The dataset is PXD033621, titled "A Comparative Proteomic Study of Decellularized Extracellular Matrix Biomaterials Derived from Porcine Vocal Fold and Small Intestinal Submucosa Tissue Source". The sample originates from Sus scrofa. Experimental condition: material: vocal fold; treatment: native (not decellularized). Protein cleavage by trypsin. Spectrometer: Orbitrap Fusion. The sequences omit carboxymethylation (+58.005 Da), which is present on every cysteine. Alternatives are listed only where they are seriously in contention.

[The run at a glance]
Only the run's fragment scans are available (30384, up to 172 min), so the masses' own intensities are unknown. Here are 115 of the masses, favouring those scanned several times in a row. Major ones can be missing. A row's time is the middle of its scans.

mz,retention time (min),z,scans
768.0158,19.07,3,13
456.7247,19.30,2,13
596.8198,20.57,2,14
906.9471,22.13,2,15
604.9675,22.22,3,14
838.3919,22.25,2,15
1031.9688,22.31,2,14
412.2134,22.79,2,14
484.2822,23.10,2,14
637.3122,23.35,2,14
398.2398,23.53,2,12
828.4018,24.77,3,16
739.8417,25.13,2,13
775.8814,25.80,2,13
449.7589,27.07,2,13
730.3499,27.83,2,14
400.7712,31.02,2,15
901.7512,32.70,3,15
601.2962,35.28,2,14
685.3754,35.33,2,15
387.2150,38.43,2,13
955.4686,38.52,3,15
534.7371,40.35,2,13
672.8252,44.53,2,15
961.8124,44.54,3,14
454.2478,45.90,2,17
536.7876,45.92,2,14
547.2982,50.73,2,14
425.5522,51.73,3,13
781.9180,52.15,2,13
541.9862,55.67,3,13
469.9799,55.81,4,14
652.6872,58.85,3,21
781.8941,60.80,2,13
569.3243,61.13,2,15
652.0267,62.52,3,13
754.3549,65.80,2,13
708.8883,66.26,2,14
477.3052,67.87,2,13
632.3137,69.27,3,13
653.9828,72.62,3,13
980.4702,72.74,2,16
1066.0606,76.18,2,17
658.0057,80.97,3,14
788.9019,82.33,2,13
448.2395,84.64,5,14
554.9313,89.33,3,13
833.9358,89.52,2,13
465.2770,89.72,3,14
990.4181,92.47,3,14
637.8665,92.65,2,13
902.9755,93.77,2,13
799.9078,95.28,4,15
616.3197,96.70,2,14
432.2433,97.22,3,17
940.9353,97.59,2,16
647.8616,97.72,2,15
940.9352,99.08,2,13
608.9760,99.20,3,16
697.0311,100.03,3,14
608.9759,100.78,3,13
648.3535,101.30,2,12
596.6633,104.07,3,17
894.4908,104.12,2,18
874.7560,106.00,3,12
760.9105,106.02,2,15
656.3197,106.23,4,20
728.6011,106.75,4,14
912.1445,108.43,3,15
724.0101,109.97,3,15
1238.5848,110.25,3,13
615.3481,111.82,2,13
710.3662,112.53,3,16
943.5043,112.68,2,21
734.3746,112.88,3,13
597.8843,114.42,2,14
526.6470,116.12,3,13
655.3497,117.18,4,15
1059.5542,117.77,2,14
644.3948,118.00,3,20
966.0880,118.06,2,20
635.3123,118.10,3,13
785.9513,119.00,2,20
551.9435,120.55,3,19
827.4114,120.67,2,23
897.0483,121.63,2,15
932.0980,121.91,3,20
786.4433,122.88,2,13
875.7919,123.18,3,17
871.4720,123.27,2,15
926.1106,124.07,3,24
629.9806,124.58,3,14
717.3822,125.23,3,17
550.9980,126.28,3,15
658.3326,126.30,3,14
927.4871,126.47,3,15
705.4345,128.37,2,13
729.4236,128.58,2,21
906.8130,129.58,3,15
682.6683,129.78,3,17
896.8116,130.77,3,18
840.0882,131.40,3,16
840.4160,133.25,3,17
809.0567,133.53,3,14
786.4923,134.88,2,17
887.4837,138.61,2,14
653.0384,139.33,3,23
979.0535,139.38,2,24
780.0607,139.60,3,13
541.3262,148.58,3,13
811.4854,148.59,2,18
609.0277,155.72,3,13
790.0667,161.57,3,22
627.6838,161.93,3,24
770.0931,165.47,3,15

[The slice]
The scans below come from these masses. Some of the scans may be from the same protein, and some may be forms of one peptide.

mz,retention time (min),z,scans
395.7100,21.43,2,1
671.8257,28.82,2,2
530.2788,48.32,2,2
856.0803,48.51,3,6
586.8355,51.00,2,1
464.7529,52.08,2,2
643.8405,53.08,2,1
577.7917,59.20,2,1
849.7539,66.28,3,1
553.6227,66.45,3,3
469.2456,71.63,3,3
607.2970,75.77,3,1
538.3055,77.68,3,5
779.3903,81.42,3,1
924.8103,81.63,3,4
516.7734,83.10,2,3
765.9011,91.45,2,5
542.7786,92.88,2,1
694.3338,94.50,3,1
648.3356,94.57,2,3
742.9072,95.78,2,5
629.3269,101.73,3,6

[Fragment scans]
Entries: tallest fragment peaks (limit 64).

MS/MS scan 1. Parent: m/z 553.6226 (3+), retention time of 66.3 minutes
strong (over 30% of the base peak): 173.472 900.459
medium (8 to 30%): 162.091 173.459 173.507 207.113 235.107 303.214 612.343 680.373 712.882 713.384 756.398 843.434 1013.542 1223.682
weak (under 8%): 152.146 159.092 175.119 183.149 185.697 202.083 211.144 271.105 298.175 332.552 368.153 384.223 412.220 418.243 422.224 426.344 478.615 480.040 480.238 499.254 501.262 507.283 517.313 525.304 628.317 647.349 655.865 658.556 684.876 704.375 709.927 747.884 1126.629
Fragment ions: 175.119 [y1 +R], 303.214 [y2 +K], 418.243 [y3 +D], 517.313 [y4 +V], 680.373 [y5 +Y], 843.434 [y6 +Y], 422.224 [y6++], 900.459 [y7 +G], 1013.542 [y8 +L], 1126.629 [y9 +I], 1223.682 [y10 +P], 612.343 [y10++], 655.865 [y11++ +S], 712.882 [y13++ +GG], 756.398 [y14++ +S], 235.107 [b2 +FS], 647.349 [y11-NH3++], 704.375 [y13-NH3++], 747.884 [y14-NH3++], 628.317 [b7-H2O], 207.113 [a2], 183.149 [int. PI-CO], 202.083 [int. SGG], 211.144 [int. PI], 298.175 [int. SPI], 713.384 [y13++ isotope]
Best match: FSGGSPILGYYVDKR
P(correct): 50%
Other candidates: FSGGSPIIGYYVDKR (prob. 50%)
The sequence fits with Ile and with Leu.
From: Myomesin 2 (MYOM2, A0A8D1E6J6)

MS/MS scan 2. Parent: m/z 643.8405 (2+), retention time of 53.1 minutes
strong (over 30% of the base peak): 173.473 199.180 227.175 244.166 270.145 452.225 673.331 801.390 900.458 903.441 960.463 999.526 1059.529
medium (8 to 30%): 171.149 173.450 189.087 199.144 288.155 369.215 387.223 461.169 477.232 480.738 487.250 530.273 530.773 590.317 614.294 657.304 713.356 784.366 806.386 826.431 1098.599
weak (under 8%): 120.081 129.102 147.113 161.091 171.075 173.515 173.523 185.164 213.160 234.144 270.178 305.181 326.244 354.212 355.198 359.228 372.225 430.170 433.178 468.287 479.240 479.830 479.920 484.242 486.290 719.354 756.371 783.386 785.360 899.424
Fragment ions: 147.113 [y1 +K], 244.166 [y2 +P], 372.225 [y3 +Q], 487.250 [y4 +D], 673.331 [y5 +W], 801.390 [y6 +Q], 900.458 [y7 +V], 999.526 [y8 +V], 1098.599 [y9 +V], 189.087 [b2 +TS], 288.155 [b3 +V], 387.223 [b4 +V], 486.290 [b5 +V], 129.102 [y1-H2O], 354.212 [y3-H2O], 355.198 [y3-NH3], 783.386 [y6-H2O], 784.366 [y6-NH3], 171.075 [b2-H2O], 270.145 [b3-H2O], 369.215 [b4-H2O], 468.287 [b5-H2O], 161.091 [a2], 359.228 [a4], 171.149 [int. VV-CO], 199.144 [int. VV], 430.170 [int. QWD]
Best match: TSVVVQWDQPK
P(correct): 99%
Other candidates: nothing close
From: Myomesin 2 (MYOM2, A0A8D1E6J6)
Probable second peptide in the scan: ILVGPSEIGDASK, 2+, precursor 643.35. Ions: 227.175 [b2], 234.144 [y2], 305.181 [y3], 326.244 [b3], 477.232 [y5], 590.317 [y6], 719.354 [y7], 806.386 [y8], 903.441 [y9], 960.463 [y10], 1059.529 [y11]

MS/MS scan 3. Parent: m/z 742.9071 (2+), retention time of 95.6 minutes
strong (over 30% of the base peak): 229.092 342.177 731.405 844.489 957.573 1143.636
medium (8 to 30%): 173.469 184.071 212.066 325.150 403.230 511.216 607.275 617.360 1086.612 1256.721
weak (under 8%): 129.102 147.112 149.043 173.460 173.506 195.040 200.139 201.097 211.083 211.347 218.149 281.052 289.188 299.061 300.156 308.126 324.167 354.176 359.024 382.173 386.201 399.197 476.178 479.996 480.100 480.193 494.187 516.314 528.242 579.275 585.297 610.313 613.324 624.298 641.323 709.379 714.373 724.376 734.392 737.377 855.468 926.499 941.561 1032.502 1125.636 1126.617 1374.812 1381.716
Fragment ions: 147.112 [y1 +K], 218.149 [y2 +A], 289.188 [y3 +A], 403.230 [y4 +N], 516.314 [y5 +L], 617.360 [y6 +T], 731.405 [y7 +N], 844.489 [y8 +I], 957.573 [y9 +L], 1086.612 [y10 +E], 1143.636 [y11 +G], 1256.721 [y12 +L], 229.092 [b2 +NN], 342.177 [b3 +L], 399.197 [b4 +G], 528.242 [b5 +E], 641.323 [b6 +L], 129.102 [y1-H2O], 200.139 [y2-H2O], 386.201 [y4-NH3], 714.373 [y7-NH3], 1125.636 [y11-H2O], 1126.617 [y11-NH3], 211.083 [b2-H2O], 212.066 [b2-NH3], 324.167 [b3-H2O], 325.150 [b3-NH3], 382.173 [b4-NH3], 511.216 [b5-NH3], 624.298 [b6-NH3], 737.377 [b7-NH3], 201.097 [a2], 734.392 [prec-NH3++], 300.156 [int. LGE]
Best match: NNLGELINTLNAAK
P(correct): 99%
Other candidates: nothing close
From: Triosephosphate isomerase (TPI1, Q29371)

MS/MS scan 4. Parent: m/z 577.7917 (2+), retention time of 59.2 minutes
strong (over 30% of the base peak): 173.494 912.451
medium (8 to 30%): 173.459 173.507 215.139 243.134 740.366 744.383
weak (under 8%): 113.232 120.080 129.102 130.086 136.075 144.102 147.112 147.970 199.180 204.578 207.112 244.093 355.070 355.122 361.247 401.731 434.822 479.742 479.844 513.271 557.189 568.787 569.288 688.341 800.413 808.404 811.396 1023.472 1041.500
Fragment ions: 147.112 [y1 +K], 361.247 [y3 +TI], 740.366 [y6 +CFA], 811.396 [y7 +A], 912.451 [y8 +T], 1041.500 [y9 +E], 243.134 [b2 +IE], 129.102 [y1-H2O], 130.086 [y1-NH3], 1023.472 [y9-H2O], 215.139 [a2], 568.787 [prec-H2O++], 569.288 [prec-NH3++], 120.080 [imm(F)]
Best match: IETACFATIK
P(correct): 99%
Other candidates: nothing close
From: Isocitrate dehydrogenase [NAD] subunit alpha, mitochondrial (IDH3A, P56471)

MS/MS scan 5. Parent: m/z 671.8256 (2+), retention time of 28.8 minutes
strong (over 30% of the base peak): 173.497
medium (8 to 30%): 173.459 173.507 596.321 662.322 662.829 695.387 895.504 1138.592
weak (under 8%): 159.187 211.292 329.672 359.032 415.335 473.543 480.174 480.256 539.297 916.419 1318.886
Fragment ions: 539.297 [y5], 596.321 [y6 +G], 695.387 [y7 +V], 895.504 [y9 +SI], 1138.592 [y12 +DGA], 662.829 [prec-H2O++]
Best match: GM(ox)DGASIVGPP(ox)GPR
P(correct): 35%
Other candidates: nothing close
From: Collagen alpha-1(XV) chain (A0A480RME8), if the peptide is right

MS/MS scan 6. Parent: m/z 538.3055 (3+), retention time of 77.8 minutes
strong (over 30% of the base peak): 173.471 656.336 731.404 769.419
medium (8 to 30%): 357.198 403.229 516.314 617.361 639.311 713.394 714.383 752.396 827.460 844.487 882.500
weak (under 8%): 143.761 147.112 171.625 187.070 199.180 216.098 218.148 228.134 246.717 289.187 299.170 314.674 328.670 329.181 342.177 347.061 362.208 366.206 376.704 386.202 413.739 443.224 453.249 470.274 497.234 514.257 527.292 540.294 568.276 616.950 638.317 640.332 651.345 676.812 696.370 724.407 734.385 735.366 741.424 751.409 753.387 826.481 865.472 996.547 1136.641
Relative to scan 3, the neutral mass is about 128.10 Da heavier. The peaks in common include that scan's y1, y2, y3, y4, y5, y6, y7 and y8. Moved by the same mass: scan 3's b3 to 470.274 (b4 here), b4 to 527.292 (b5 here), b5 to 656.336 (b6 here), b6 to 769.419 (b7 here).
Fragment ions: 147.112 [y1 +K], 218.148 [y2 +A], 289.187 [y3 +A], 403.229 [y4 +N], 516.314 [y5 +L], 617.361 [y6 +T], 731.404 [y7 +N], 366.206 [y7++], 844.487 [y8 +I], 470.274 [b4], 527.292 [b5 +G], 656.336 [b6 +E], 328.670 [b6++], 769.419 [b7 +L], 882.500 [b8 +I], 996.547 [b9 +N], 386.202 [y4-NH3], 713.394 [y7-H2O], 714.383 [y7-NH3], 357.198 [y7-H2O++], 826.481 [y8-H2O], 827.460 [y8-NH3], 413.739 [y8-H2O++], 453.249 [b4-NH3], 639.311 [b6-NH3], 751.409 [b7-H2O], 752.396 [b7-NH3], 376.704 [b7-NH3++], 865.472 [b8-NH3], 540.294 [b10-H2O++], 741.424 [a7], 187.070 [int. GE], 216.098 [int. NT], 228.134 [int. NL], 299.170 [int. LNA], 329.181 [int. INT], 342.177 [int. NNL], 443.224 [int. NTLN]
Best match: KNNLGELINTLNAAK
P(correct): 99%
Other candidates: nothing close
From: Triosephosphate isomerase (TPI1, Q29371)

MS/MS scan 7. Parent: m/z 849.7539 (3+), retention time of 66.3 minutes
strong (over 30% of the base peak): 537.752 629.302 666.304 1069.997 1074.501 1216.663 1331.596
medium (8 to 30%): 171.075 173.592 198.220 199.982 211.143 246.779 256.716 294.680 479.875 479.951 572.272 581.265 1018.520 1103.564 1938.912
Fragment ions: 572.272 [y5], 629.302 [y6 +G], 1074.501 [y10], 537.752 [y10++], 581.265 [y11++ +S], 1331.596 [y13 +P(ox)G], 666.304 [y13++], 1069.997 [y22++], 1103.564 [b12], 1216.663 [b13 +L], 171.075 [int. P(ox)G], 211.143 [int. PL]
Best match: VVPLP(ox)GPP(ox)GAEGLP(ox)GSP(ox)GFQGPQGDR
P(correct): 35%
Other candidates: nothing close
From: Collagen type IV alpha 1 chain (COL4A1, A0A8D1P524), if the peptide is right

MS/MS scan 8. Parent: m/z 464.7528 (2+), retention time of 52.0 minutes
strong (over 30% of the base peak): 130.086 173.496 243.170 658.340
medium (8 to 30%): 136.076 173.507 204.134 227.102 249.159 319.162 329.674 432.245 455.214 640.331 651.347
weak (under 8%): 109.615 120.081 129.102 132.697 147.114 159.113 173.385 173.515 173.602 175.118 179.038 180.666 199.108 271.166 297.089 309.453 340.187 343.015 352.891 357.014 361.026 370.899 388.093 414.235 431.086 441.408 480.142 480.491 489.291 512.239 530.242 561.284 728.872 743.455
Fragment ions: none made
Best match: unknown

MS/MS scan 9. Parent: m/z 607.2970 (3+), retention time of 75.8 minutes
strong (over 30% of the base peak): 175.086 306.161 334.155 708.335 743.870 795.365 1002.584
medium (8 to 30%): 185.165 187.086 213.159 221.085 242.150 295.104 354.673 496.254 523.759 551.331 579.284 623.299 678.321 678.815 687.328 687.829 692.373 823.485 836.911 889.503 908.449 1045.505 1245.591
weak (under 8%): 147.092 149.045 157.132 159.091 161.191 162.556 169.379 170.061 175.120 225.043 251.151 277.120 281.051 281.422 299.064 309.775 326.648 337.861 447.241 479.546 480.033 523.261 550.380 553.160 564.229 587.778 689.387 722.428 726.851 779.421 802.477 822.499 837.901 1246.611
Fragment ions: 175.120 [y1 +R], 496.254 [y4 +ASY], 708.335 [y6 +PD], 354.673 [y6++], 795.365 [y7 +S], 908.449 [y8 +L], 1045.505 [y9 +H], 523.261 [y9++], 587.778 [y10++ +E], 1245.591 [y11 +A], 623.299 [y11++], 687.328 [y12++ +Q], 743.870 [y13++ +L], 836.911 [y14++ +W], 334.155 [b2 +FW], 447.241 [b3 +L], 678.321 [y12-H2O++], 678.815 [y12-NH3++], 306.161 [a2], 242.150 [int. LQ], 251.151 [int. HL], 159.091 [imm(W)], 687.829 [y12++ isotope]
Best match: FWLQAEHLSPDASYR
P(correct): 99%
Other candidates: nothing close
From: Myomesin 2 (MYOM2, A0A8D1E6J6)

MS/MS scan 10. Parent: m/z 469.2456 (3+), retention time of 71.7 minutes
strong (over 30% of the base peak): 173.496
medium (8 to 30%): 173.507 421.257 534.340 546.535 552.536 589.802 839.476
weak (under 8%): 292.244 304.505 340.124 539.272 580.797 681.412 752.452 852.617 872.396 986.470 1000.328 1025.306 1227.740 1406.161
Fragment ions: 421.257 [y3 +FVR], 534.340 [y4 +L], 681.412 [y5 +F], 752.452 [y6 +A], 839.476 [y7 +S], 589.802 [y10++ +SDH], 872.396 [b9], 580.797 [y10-H2O++], 340.124 [int. SDH]
Best match: GGISDHSAFLFVR
P(correct): 99%
Other candidates: nothing close
From: Myomesin 2 (MYOM2, A0A8D1E6J6)

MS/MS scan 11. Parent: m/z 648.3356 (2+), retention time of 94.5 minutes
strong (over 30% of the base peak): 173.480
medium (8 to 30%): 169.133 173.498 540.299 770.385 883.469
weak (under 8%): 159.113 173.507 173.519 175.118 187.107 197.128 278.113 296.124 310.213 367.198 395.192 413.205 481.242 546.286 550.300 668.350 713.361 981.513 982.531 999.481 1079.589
Fragment ions: 175.118 [y1 +R], 550.300 [y4 +FID], 713.361 [y5 +Y], 770.385 [y6 +G], 883.469 [y7 +L], 982.531 [y8 +V], 1079.589 [y9 +P], 540.299 [y9++], 413.205 [b4], 296.124 [b3-H2O], 395.192 [b4-H2O], 310.213 [int. PVL], 481.242 [int. LGYF]
Best match: ESPVLGYFIDR
P(correct): 99%
Other candidates: nothing close
From: Myomesin 2 (MYOM2, A0A8D1E6J6)

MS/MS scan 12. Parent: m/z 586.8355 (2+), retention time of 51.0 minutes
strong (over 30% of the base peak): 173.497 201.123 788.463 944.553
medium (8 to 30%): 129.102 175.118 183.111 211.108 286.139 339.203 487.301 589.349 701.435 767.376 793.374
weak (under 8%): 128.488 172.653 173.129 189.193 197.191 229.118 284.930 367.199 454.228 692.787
Fragment ions: 175.118 [y1 +R], 487.301 [y5], 701.435 [y7 +IT], 788.463 [y8 +S], 944.553 [y10 +GV], 229.118 [b2 +EV], 286.139 [b3 +G], 211.108 [b2-H2O], 367.199 [b4-H2O], 454.228 [b5-H2O], 201.123 [a2]
Best match: EVGVSITAAAVR
P(correct): 99%
Other candidates: nothing close
From: Titin (A0A8D1FTM3)

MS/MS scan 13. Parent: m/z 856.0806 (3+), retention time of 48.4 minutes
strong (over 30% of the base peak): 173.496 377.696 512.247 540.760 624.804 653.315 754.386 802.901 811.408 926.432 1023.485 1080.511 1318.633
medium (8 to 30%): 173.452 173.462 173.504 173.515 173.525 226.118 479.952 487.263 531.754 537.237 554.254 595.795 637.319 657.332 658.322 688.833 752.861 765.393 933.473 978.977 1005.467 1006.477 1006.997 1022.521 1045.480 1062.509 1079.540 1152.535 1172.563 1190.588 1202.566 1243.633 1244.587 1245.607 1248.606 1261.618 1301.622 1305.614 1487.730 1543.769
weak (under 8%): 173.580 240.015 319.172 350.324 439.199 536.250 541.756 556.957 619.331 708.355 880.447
Fragment ions: none made
Best match: unassigned

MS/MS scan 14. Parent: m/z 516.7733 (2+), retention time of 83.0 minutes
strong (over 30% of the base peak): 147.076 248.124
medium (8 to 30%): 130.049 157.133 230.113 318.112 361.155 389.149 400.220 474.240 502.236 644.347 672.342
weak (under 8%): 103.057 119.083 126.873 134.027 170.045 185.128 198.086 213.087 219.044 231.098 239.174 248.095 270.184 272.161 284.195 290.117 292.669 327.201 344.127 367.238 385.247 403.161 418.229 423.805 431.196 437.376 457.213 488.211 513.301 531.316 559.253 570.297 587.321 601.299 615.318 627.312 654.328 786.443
Fragment ions: 147.076 [y1 +Q], 248.124 [y2 +T], 418.229 [y4 +GI], 531.316 [y5 +I], 185.128 [b2 +LA], 403.161 [b4 +CG], 502.236 [b5 +V], 615.318 [b6 +I], 672.342 [b7 +G], 130.049 [y1-NH3], 230.113 [y2-H2O], 231.098 [y2-NH3], 400.220 [y4-H2O], 513.301 [y5-H2O], 654.328 [b7-H2O], 157.133 [a2], 474.240 [a5], 587.321 [a6], 644.347 [a7], 219.044 [int. CG], 272.161 [int. GIT], 284.195 [int. IGI], 318.112 [int. CGV], 327.201 [int. GVIG], 385.247 [int. IGIT], 389.149 [int. ACGV], 431.196 [int. CGVI]
Best match: LACGVIGITQ
P(correct): 99%
Other candidates: nothing close
From: Superoxide dismutase [Cu-Zn] (SOD1, P04178)

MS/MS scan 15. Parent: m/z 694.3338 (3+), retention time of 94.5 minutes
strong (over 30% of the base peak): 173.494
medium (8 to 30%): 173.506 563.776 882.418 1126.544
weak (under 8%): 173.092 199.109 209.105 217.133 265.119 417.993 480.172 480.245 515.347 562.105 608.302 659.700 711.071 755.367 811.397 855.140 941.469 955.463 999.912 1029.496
Fragment ions: 811.397 [y7], 882.418 [y8 +A], 1029.496 [y9 +F], 1126.544 [y10 +P], 563.776 [y10++], 955.463 [b9], 173.092 [a2], 480.245 [int. PTPSP], 608.302 [int. PTPSPQ]
Best match: AEPTPSPQFPFADTAETFK
P(correct): 60%
Other candidates: nothing close
From: Titin (A0A8D1FTM3), if the peptide is right

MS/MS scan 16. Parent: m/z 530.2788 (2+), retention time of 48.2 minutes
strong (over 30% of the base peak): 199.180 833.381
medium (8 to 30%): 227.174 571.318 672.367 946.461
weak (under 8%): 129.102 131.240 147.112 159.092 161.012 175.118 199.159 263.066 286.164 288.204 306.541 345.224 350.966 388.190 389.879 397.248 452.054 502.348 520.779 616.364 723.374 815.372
Fragment ions: 175.118 [y1 +R], 288.204 [y2 +I], 345.224 [y3 +G], 571.318 [y5 +PE], 286.164 [y5++], 672.367 [y6 +T], 833.381 [y7 +C], 946.461 [y8 +L], 227.174 [b2 +IL], 388.190 [b3 +C], 815.372 [y7-H2O], 199.180 [a2]
Best match: ILCTPEGIR
P(correct): 99%
Other candidates: nothing close
From: Myomesin 2 (MYOM2, A0A8D1E6J6)

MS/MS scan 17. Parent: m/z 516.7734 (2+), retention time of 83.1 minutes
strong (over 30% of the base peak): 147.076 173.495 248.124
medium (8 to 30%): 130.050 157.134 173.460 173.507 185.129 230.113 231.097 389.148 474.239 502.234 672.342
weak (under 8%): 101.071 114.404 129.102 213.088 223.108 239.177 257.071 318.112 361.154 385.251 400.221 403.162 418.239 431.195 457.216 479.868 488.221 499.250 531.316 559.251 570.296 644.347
Same precursor as scan 14 and at about the same time. The peaks in common include that scan's b2, b4, b5, b7, y1, y2 and y5.
Fragment ions: 147.076 [y1 +Q], 248.124 [y2 +T], 531.316 [y5 +IGI], 185.129 [b2 +LA], 403.162 [b4 +CG], 502.234 [b5 +V], 672.342 [b7 +IG], 130.050 [y1-NH3], 230.113 [y2-H2O], 231.097 [y2-NH3], 400.221 [y4-H2O], 157.134 [a2], 474.239 [a5], 644.347 [a7], 318.112 [int. CGV], 389.148 [int. ACGV], 431.195 [int. CGVI], 101.071 [imm(Q)]
Best match: LACGVIGITQ
P(correct): 99%
Other candidates: nothing close
From: Superoxide dismutase [Cu-Zn] (SOD1, P04178)

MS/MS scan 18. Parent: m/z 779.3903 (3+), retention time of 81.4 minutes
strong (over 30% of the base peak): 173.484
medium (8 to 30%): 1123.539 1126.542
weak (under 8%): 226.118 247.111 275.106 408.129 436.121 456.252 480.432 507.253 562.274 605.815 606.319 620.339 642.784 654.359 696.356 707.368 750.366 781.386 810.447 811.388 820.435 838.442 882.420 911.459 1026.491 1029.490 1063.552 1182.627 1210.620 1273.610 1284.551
Fragment ions: 696.356 [y6], 811.388 [y7 +D], 882.420 [y8 +A], 1029.490 [y9 +F], 1126.542 [y10 +P], 1273.610 [y11 +F], 456.252 [b4], 654.359 [b6 +PT], 838.442 [b8 +PS], 1063.552 [b10 +PQ], 1210.620 [b11 +F], 605.815 [b11++], 820.435 [b8-H2O], 810.447 [a8], 1182.627 [a11], 606.319 [b11++ isotope]
Best match: VRAEPTPSPQFPFADTAETFK
P(correct): 90%
Other candidates: nothing close
From: Titin (A0A8D1FTM3)
Probable second peptide in the scan: CLCPDGFSLSSTGR, 2+, precursor 779.83. Ions: 275.106 [b2], 436.121 [b3], 507.253 [y5], 620.339 [y6], 707.368 [y7], 911.459 [y9], 1026.491 [y10], 1123.539 [y11], 1284.551 [y12]

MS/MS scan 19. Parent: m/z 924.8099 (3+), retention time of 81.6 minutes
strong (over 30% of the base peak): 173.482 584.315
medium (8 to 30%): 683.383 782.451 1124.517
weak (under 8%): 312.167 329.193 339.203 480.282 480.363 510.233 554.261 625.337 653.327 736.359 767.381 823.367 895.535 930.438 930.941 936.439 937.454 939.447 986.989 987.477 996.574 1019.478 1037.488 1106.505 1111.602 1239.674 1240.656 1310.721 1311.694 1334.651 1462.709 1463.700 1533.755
Fragment ions: 329.193 [y3 +PGR], 584.315 [y6 +PSA], 683.383 [y7 +V], 782.451 [y8 +V], 895.535 [y9 +I], 996.574 [y10 +T], 1111.602 [y11 +D], 1239.674 [y12 +Q], 1310.721 [y13 +A], 510.233 [b5], 823.367 [b8 +PSE], 936.439 [b9 +I], 1037.488 [b10 +T], 1124.517 [b11 +S], 1334.651 [b13 +PI], 1462.709 [b14 +Q], 1533.755 [b15 +A], 767.381 [b15++], 939.447 [b18++ +QDT], 312.167 [y3-NH3], 1019.478 [b10-H2O], 1106.505 [b11-H2O], 930.438 [b18-H2O++], 930.941 [b18-NH3++], 986.989 [b19-H2O++], 987.477 [b19-NH3++], 339.203 [int. PIQ], 653.327 [int. PIQAQD]
Best match: HGLSDPSEITSPIQAQDTIVVPSAPGR
P(correct): 99%
Other candidates: nothing close
From: Myomesin 2 (MYOM2, A0A8D1E6J6)

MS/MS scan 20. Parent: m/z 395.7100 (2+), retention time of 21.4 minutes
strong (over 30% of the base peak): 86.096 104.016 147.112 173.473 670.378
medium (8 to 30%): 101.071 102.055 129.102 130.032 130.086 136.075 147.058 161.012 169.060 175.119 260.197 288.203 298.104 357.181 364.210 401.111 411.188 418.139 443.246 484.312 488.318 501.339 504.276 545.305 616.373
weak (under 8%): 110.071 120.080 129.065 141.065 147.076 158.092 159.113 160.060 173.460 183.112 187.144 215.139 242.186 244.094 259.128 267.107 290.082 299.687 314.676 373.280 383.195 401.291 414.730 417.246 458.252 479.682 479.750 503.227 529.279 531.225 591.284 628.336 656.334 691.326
Fragment ions: 147.112 [y1 +K], 260.197 [y2 +L], 373.280 [y3 +L], 501.339 [y5 +GA], 290.082 [b2 +(fo)-M(ox)N], 418.139 [b4 +GA], 531.225 [b5 +L], 129.102 [y1-H2O], 130.086 [y1-NH3], 242.186 [y2-H2O], 484.312 [y5-NH3], 401.111 [b4-NH3], 503.227 [a5], 86.096 [imm(L/I)]
Best match: (fo)-M(ox)NGALLK
P(correct): 90%
Other candidates: nothing close
From: Neurofilament light polypeptide (NEFL, A0A287BNA7)

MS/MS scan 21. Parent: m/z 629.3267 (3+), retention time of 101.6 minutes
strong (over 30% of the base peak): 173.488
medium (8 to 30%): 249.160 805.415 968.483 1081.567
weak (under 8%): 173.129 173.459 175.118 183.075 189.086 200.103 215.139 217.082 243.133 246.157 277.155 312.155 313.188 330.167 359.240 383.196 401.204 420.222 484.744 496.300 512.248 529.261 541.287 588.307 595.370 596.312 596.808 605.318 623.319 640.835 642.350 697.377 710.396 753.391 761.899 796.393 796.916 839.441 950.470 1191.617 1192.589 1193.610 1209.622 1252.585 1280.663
Fragment ions: 175.118 [y1 +R], 246.157 [y2 +A], 359.240 [y3 +L], 496.300 [y4 +H], 595.370 [y5 +V], 710.396 [y6 +D], 839.441 [y7 +E], 420.222 [y7++], 968.483 [y8 +E], 484.744 [y8++], 1081.567 [y9 +L], 541.287 [y9++], 1209.622 [y10 +Q], 605.318 [y10++], 1280.663 [y11 +A], 640.835 [y11++], 697.377 [y12++ +L], 761.899 [y13++ +E], 277.155 [b2 +YL], 805.415 [b7], 950.470 [y8-H2O], 1191.617 [y10-H2O], 1192.589 [y10-NH3], 596.312 [y10-H2O++], 596.808 [y10-NH3++], 753.391 [y13-NH3++], 588.307 [b5-H2O], 249.160 [a2], 623.319 [prec-H2O+++], 189.086 [int. SE-CO], 200.103 [int. AQ], 215.139 [int. EL-CO], 217.082 [int. SE], 243.133 [int. EL], 312.155 [int. LSE-H2O], 313.188 [int. LAQ], 330.167 [int. LSE], 401.204 [int. SELA]
Best match: YLSELAQLEEDVHLAR
P(correct): 99%
Other candidates: nothing close
From: Myomesin 2 (MYOM2, A0A8D1E6J6)

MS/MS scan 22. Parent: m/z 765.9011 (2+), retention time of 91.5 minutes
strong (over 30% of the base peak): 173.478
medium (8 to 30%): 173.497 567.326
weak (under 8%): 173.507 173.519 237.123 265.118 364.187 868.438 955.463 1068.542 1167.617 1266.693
Fragment ions: 567.326 [y5], 868.438 [y7 +WD], 955.463 [y8 +S], 1068.542 [y9 +L], 1167.617 [y10 +V], 1266.693 [y11 +V], 265.118 [b2 +TY], 364.187 [b3 +V], 237.123 [a2]
Best match: TYVVLSWDPPTPR
P(correct): 99%
Other candidates: nothing close
From: Myomesin 2 (MYOM2, A0A8D1E6J6)

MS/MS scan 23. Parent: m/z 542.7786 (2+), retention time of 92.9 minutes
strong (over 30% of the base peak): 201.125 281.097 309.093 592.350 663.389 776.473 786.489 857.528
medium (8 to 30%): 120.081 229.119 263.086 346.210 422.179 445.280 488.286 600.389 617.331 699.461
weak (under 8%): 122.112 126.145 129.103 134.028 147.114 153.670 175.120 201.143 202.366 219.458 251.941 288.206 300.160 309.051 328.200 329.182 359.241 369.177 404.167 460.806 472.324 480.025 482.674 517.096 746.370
Fragment ions: 147.114 [y1 +K], 346.210 [y3 +QA], 445.280 [y4 +V], 592.350 [y5 +F], 663.389 [y6 +A], 776.473 [y7 +L], 309.093 [b2 +CF], 422.179 [b3 +L], 129.103 [y1-H2O], 201.125 [y2-NH3], 328.200 [y3-H2O], 329.182 [y3-NH3], 404.167 [b3-H2O], 134.028 [a1], 281.097 [a2], 120.081 [imm(F)]
Best match: CFLAFVQAK
P(correct): 99%
Other candidates: nothing close
From: C-type lectin domain family 3 member B (CLEC3B, A0A4X1TEJ3)
Probable second peptide in the scan: DLASVQALLR, 2+, precursor 543.32. Ions: 175.120 [y1], 229.119 [b2], 288.206 [y2], 300.160 [b3], 600.389 [y5], 699.461 [y6], 786.489 [y7], 857.528 [y8]

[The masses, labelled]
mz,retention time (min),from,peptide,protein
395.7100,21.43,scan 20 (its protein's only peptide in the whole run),(fo)-M(ox)NGALLK,NEFL (rests on one peptide)
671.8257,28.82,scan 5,GM(ox)DGASIVGPP(ox)GPR (only a guess),"Collagen alpha-1(XV) chain (A0A480RME8), if the peptide is right"
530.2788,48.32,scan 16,ILCTPEGIR,MYOM2
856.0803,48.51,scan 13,unassigned,-
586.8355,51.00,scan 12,EVGVSITAAAVR,Titin (A0A8D1FTM3)
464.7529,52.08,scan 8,unassigned,-
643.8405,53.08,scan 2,TSVVVQWDQPK,MYOM2
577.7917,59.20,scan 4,IETACFATIK,IDH3A
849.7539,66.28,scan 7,VVPLP(ox)GPP(ox)GAEGLP(ox)GSP(ox)GFQGPQGDR (only a guess),"COL4A1, if the peptide is right"
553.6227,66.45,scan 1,FSGGSPILGYYVDKR (I or L uncertain),MYOM2
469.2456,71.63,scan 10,GGISDHSAFLFVR,MYOM2
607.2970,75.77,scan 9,FWLQAEHLSPDASYR,MYOM2
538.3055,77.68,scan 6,KNNLGELINTLNAAK,TPI1
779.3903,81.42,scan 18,VRAEPTPSPQFPFADTAETFK,Titin (A0A8D1FTM3)
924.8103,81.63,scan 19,HGLSDPSEITSPIQAQDTIVVPSAPGR,MYOM2
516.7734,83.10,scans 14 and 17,LACGVIGITQ,SOD1
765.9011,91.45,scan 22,TYVVLSWDPPTPR,MYOM2
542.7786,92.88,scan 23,CFLAFVQAK,CLEC3B
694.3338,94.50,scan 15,AEPTPSPQFPFADTAETFK (uncertain),"Titin (A0A8D1FTM3), if the peptide is right"
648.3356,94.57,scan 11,ESPVLGYFIDR,MYOM2
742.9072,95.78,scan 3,NNLGELINTLNAAK,TPI1
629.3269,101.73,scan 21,YLSELAQLEEDVHLAR,MYOM2

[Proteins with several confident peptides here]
- Scans 1, 2, 9, 10, 11, 16, 19, 21 and 22: 9 peptides of Myomesin 2 (MYOM2, A0A8D1E6J6). These scans cover residues 118-133, 383-395, 433-443, 547-559, 613-639, 648-658, 758-772, 1056-1070 and 1262-1270 of its 1484 residues.
- Scans 3 and 6: 2 peptides of Triosephosphate isomerase (TPI1, Q29371). These scans cover residues 19-33 of its 248 residues.
- Scans 12 and 18: 2 peptides of Titin (A0A8D1FTM3). These scans cover residues 815-835 and 845-856 of its 27023 residues. Scan 15 may belong here too.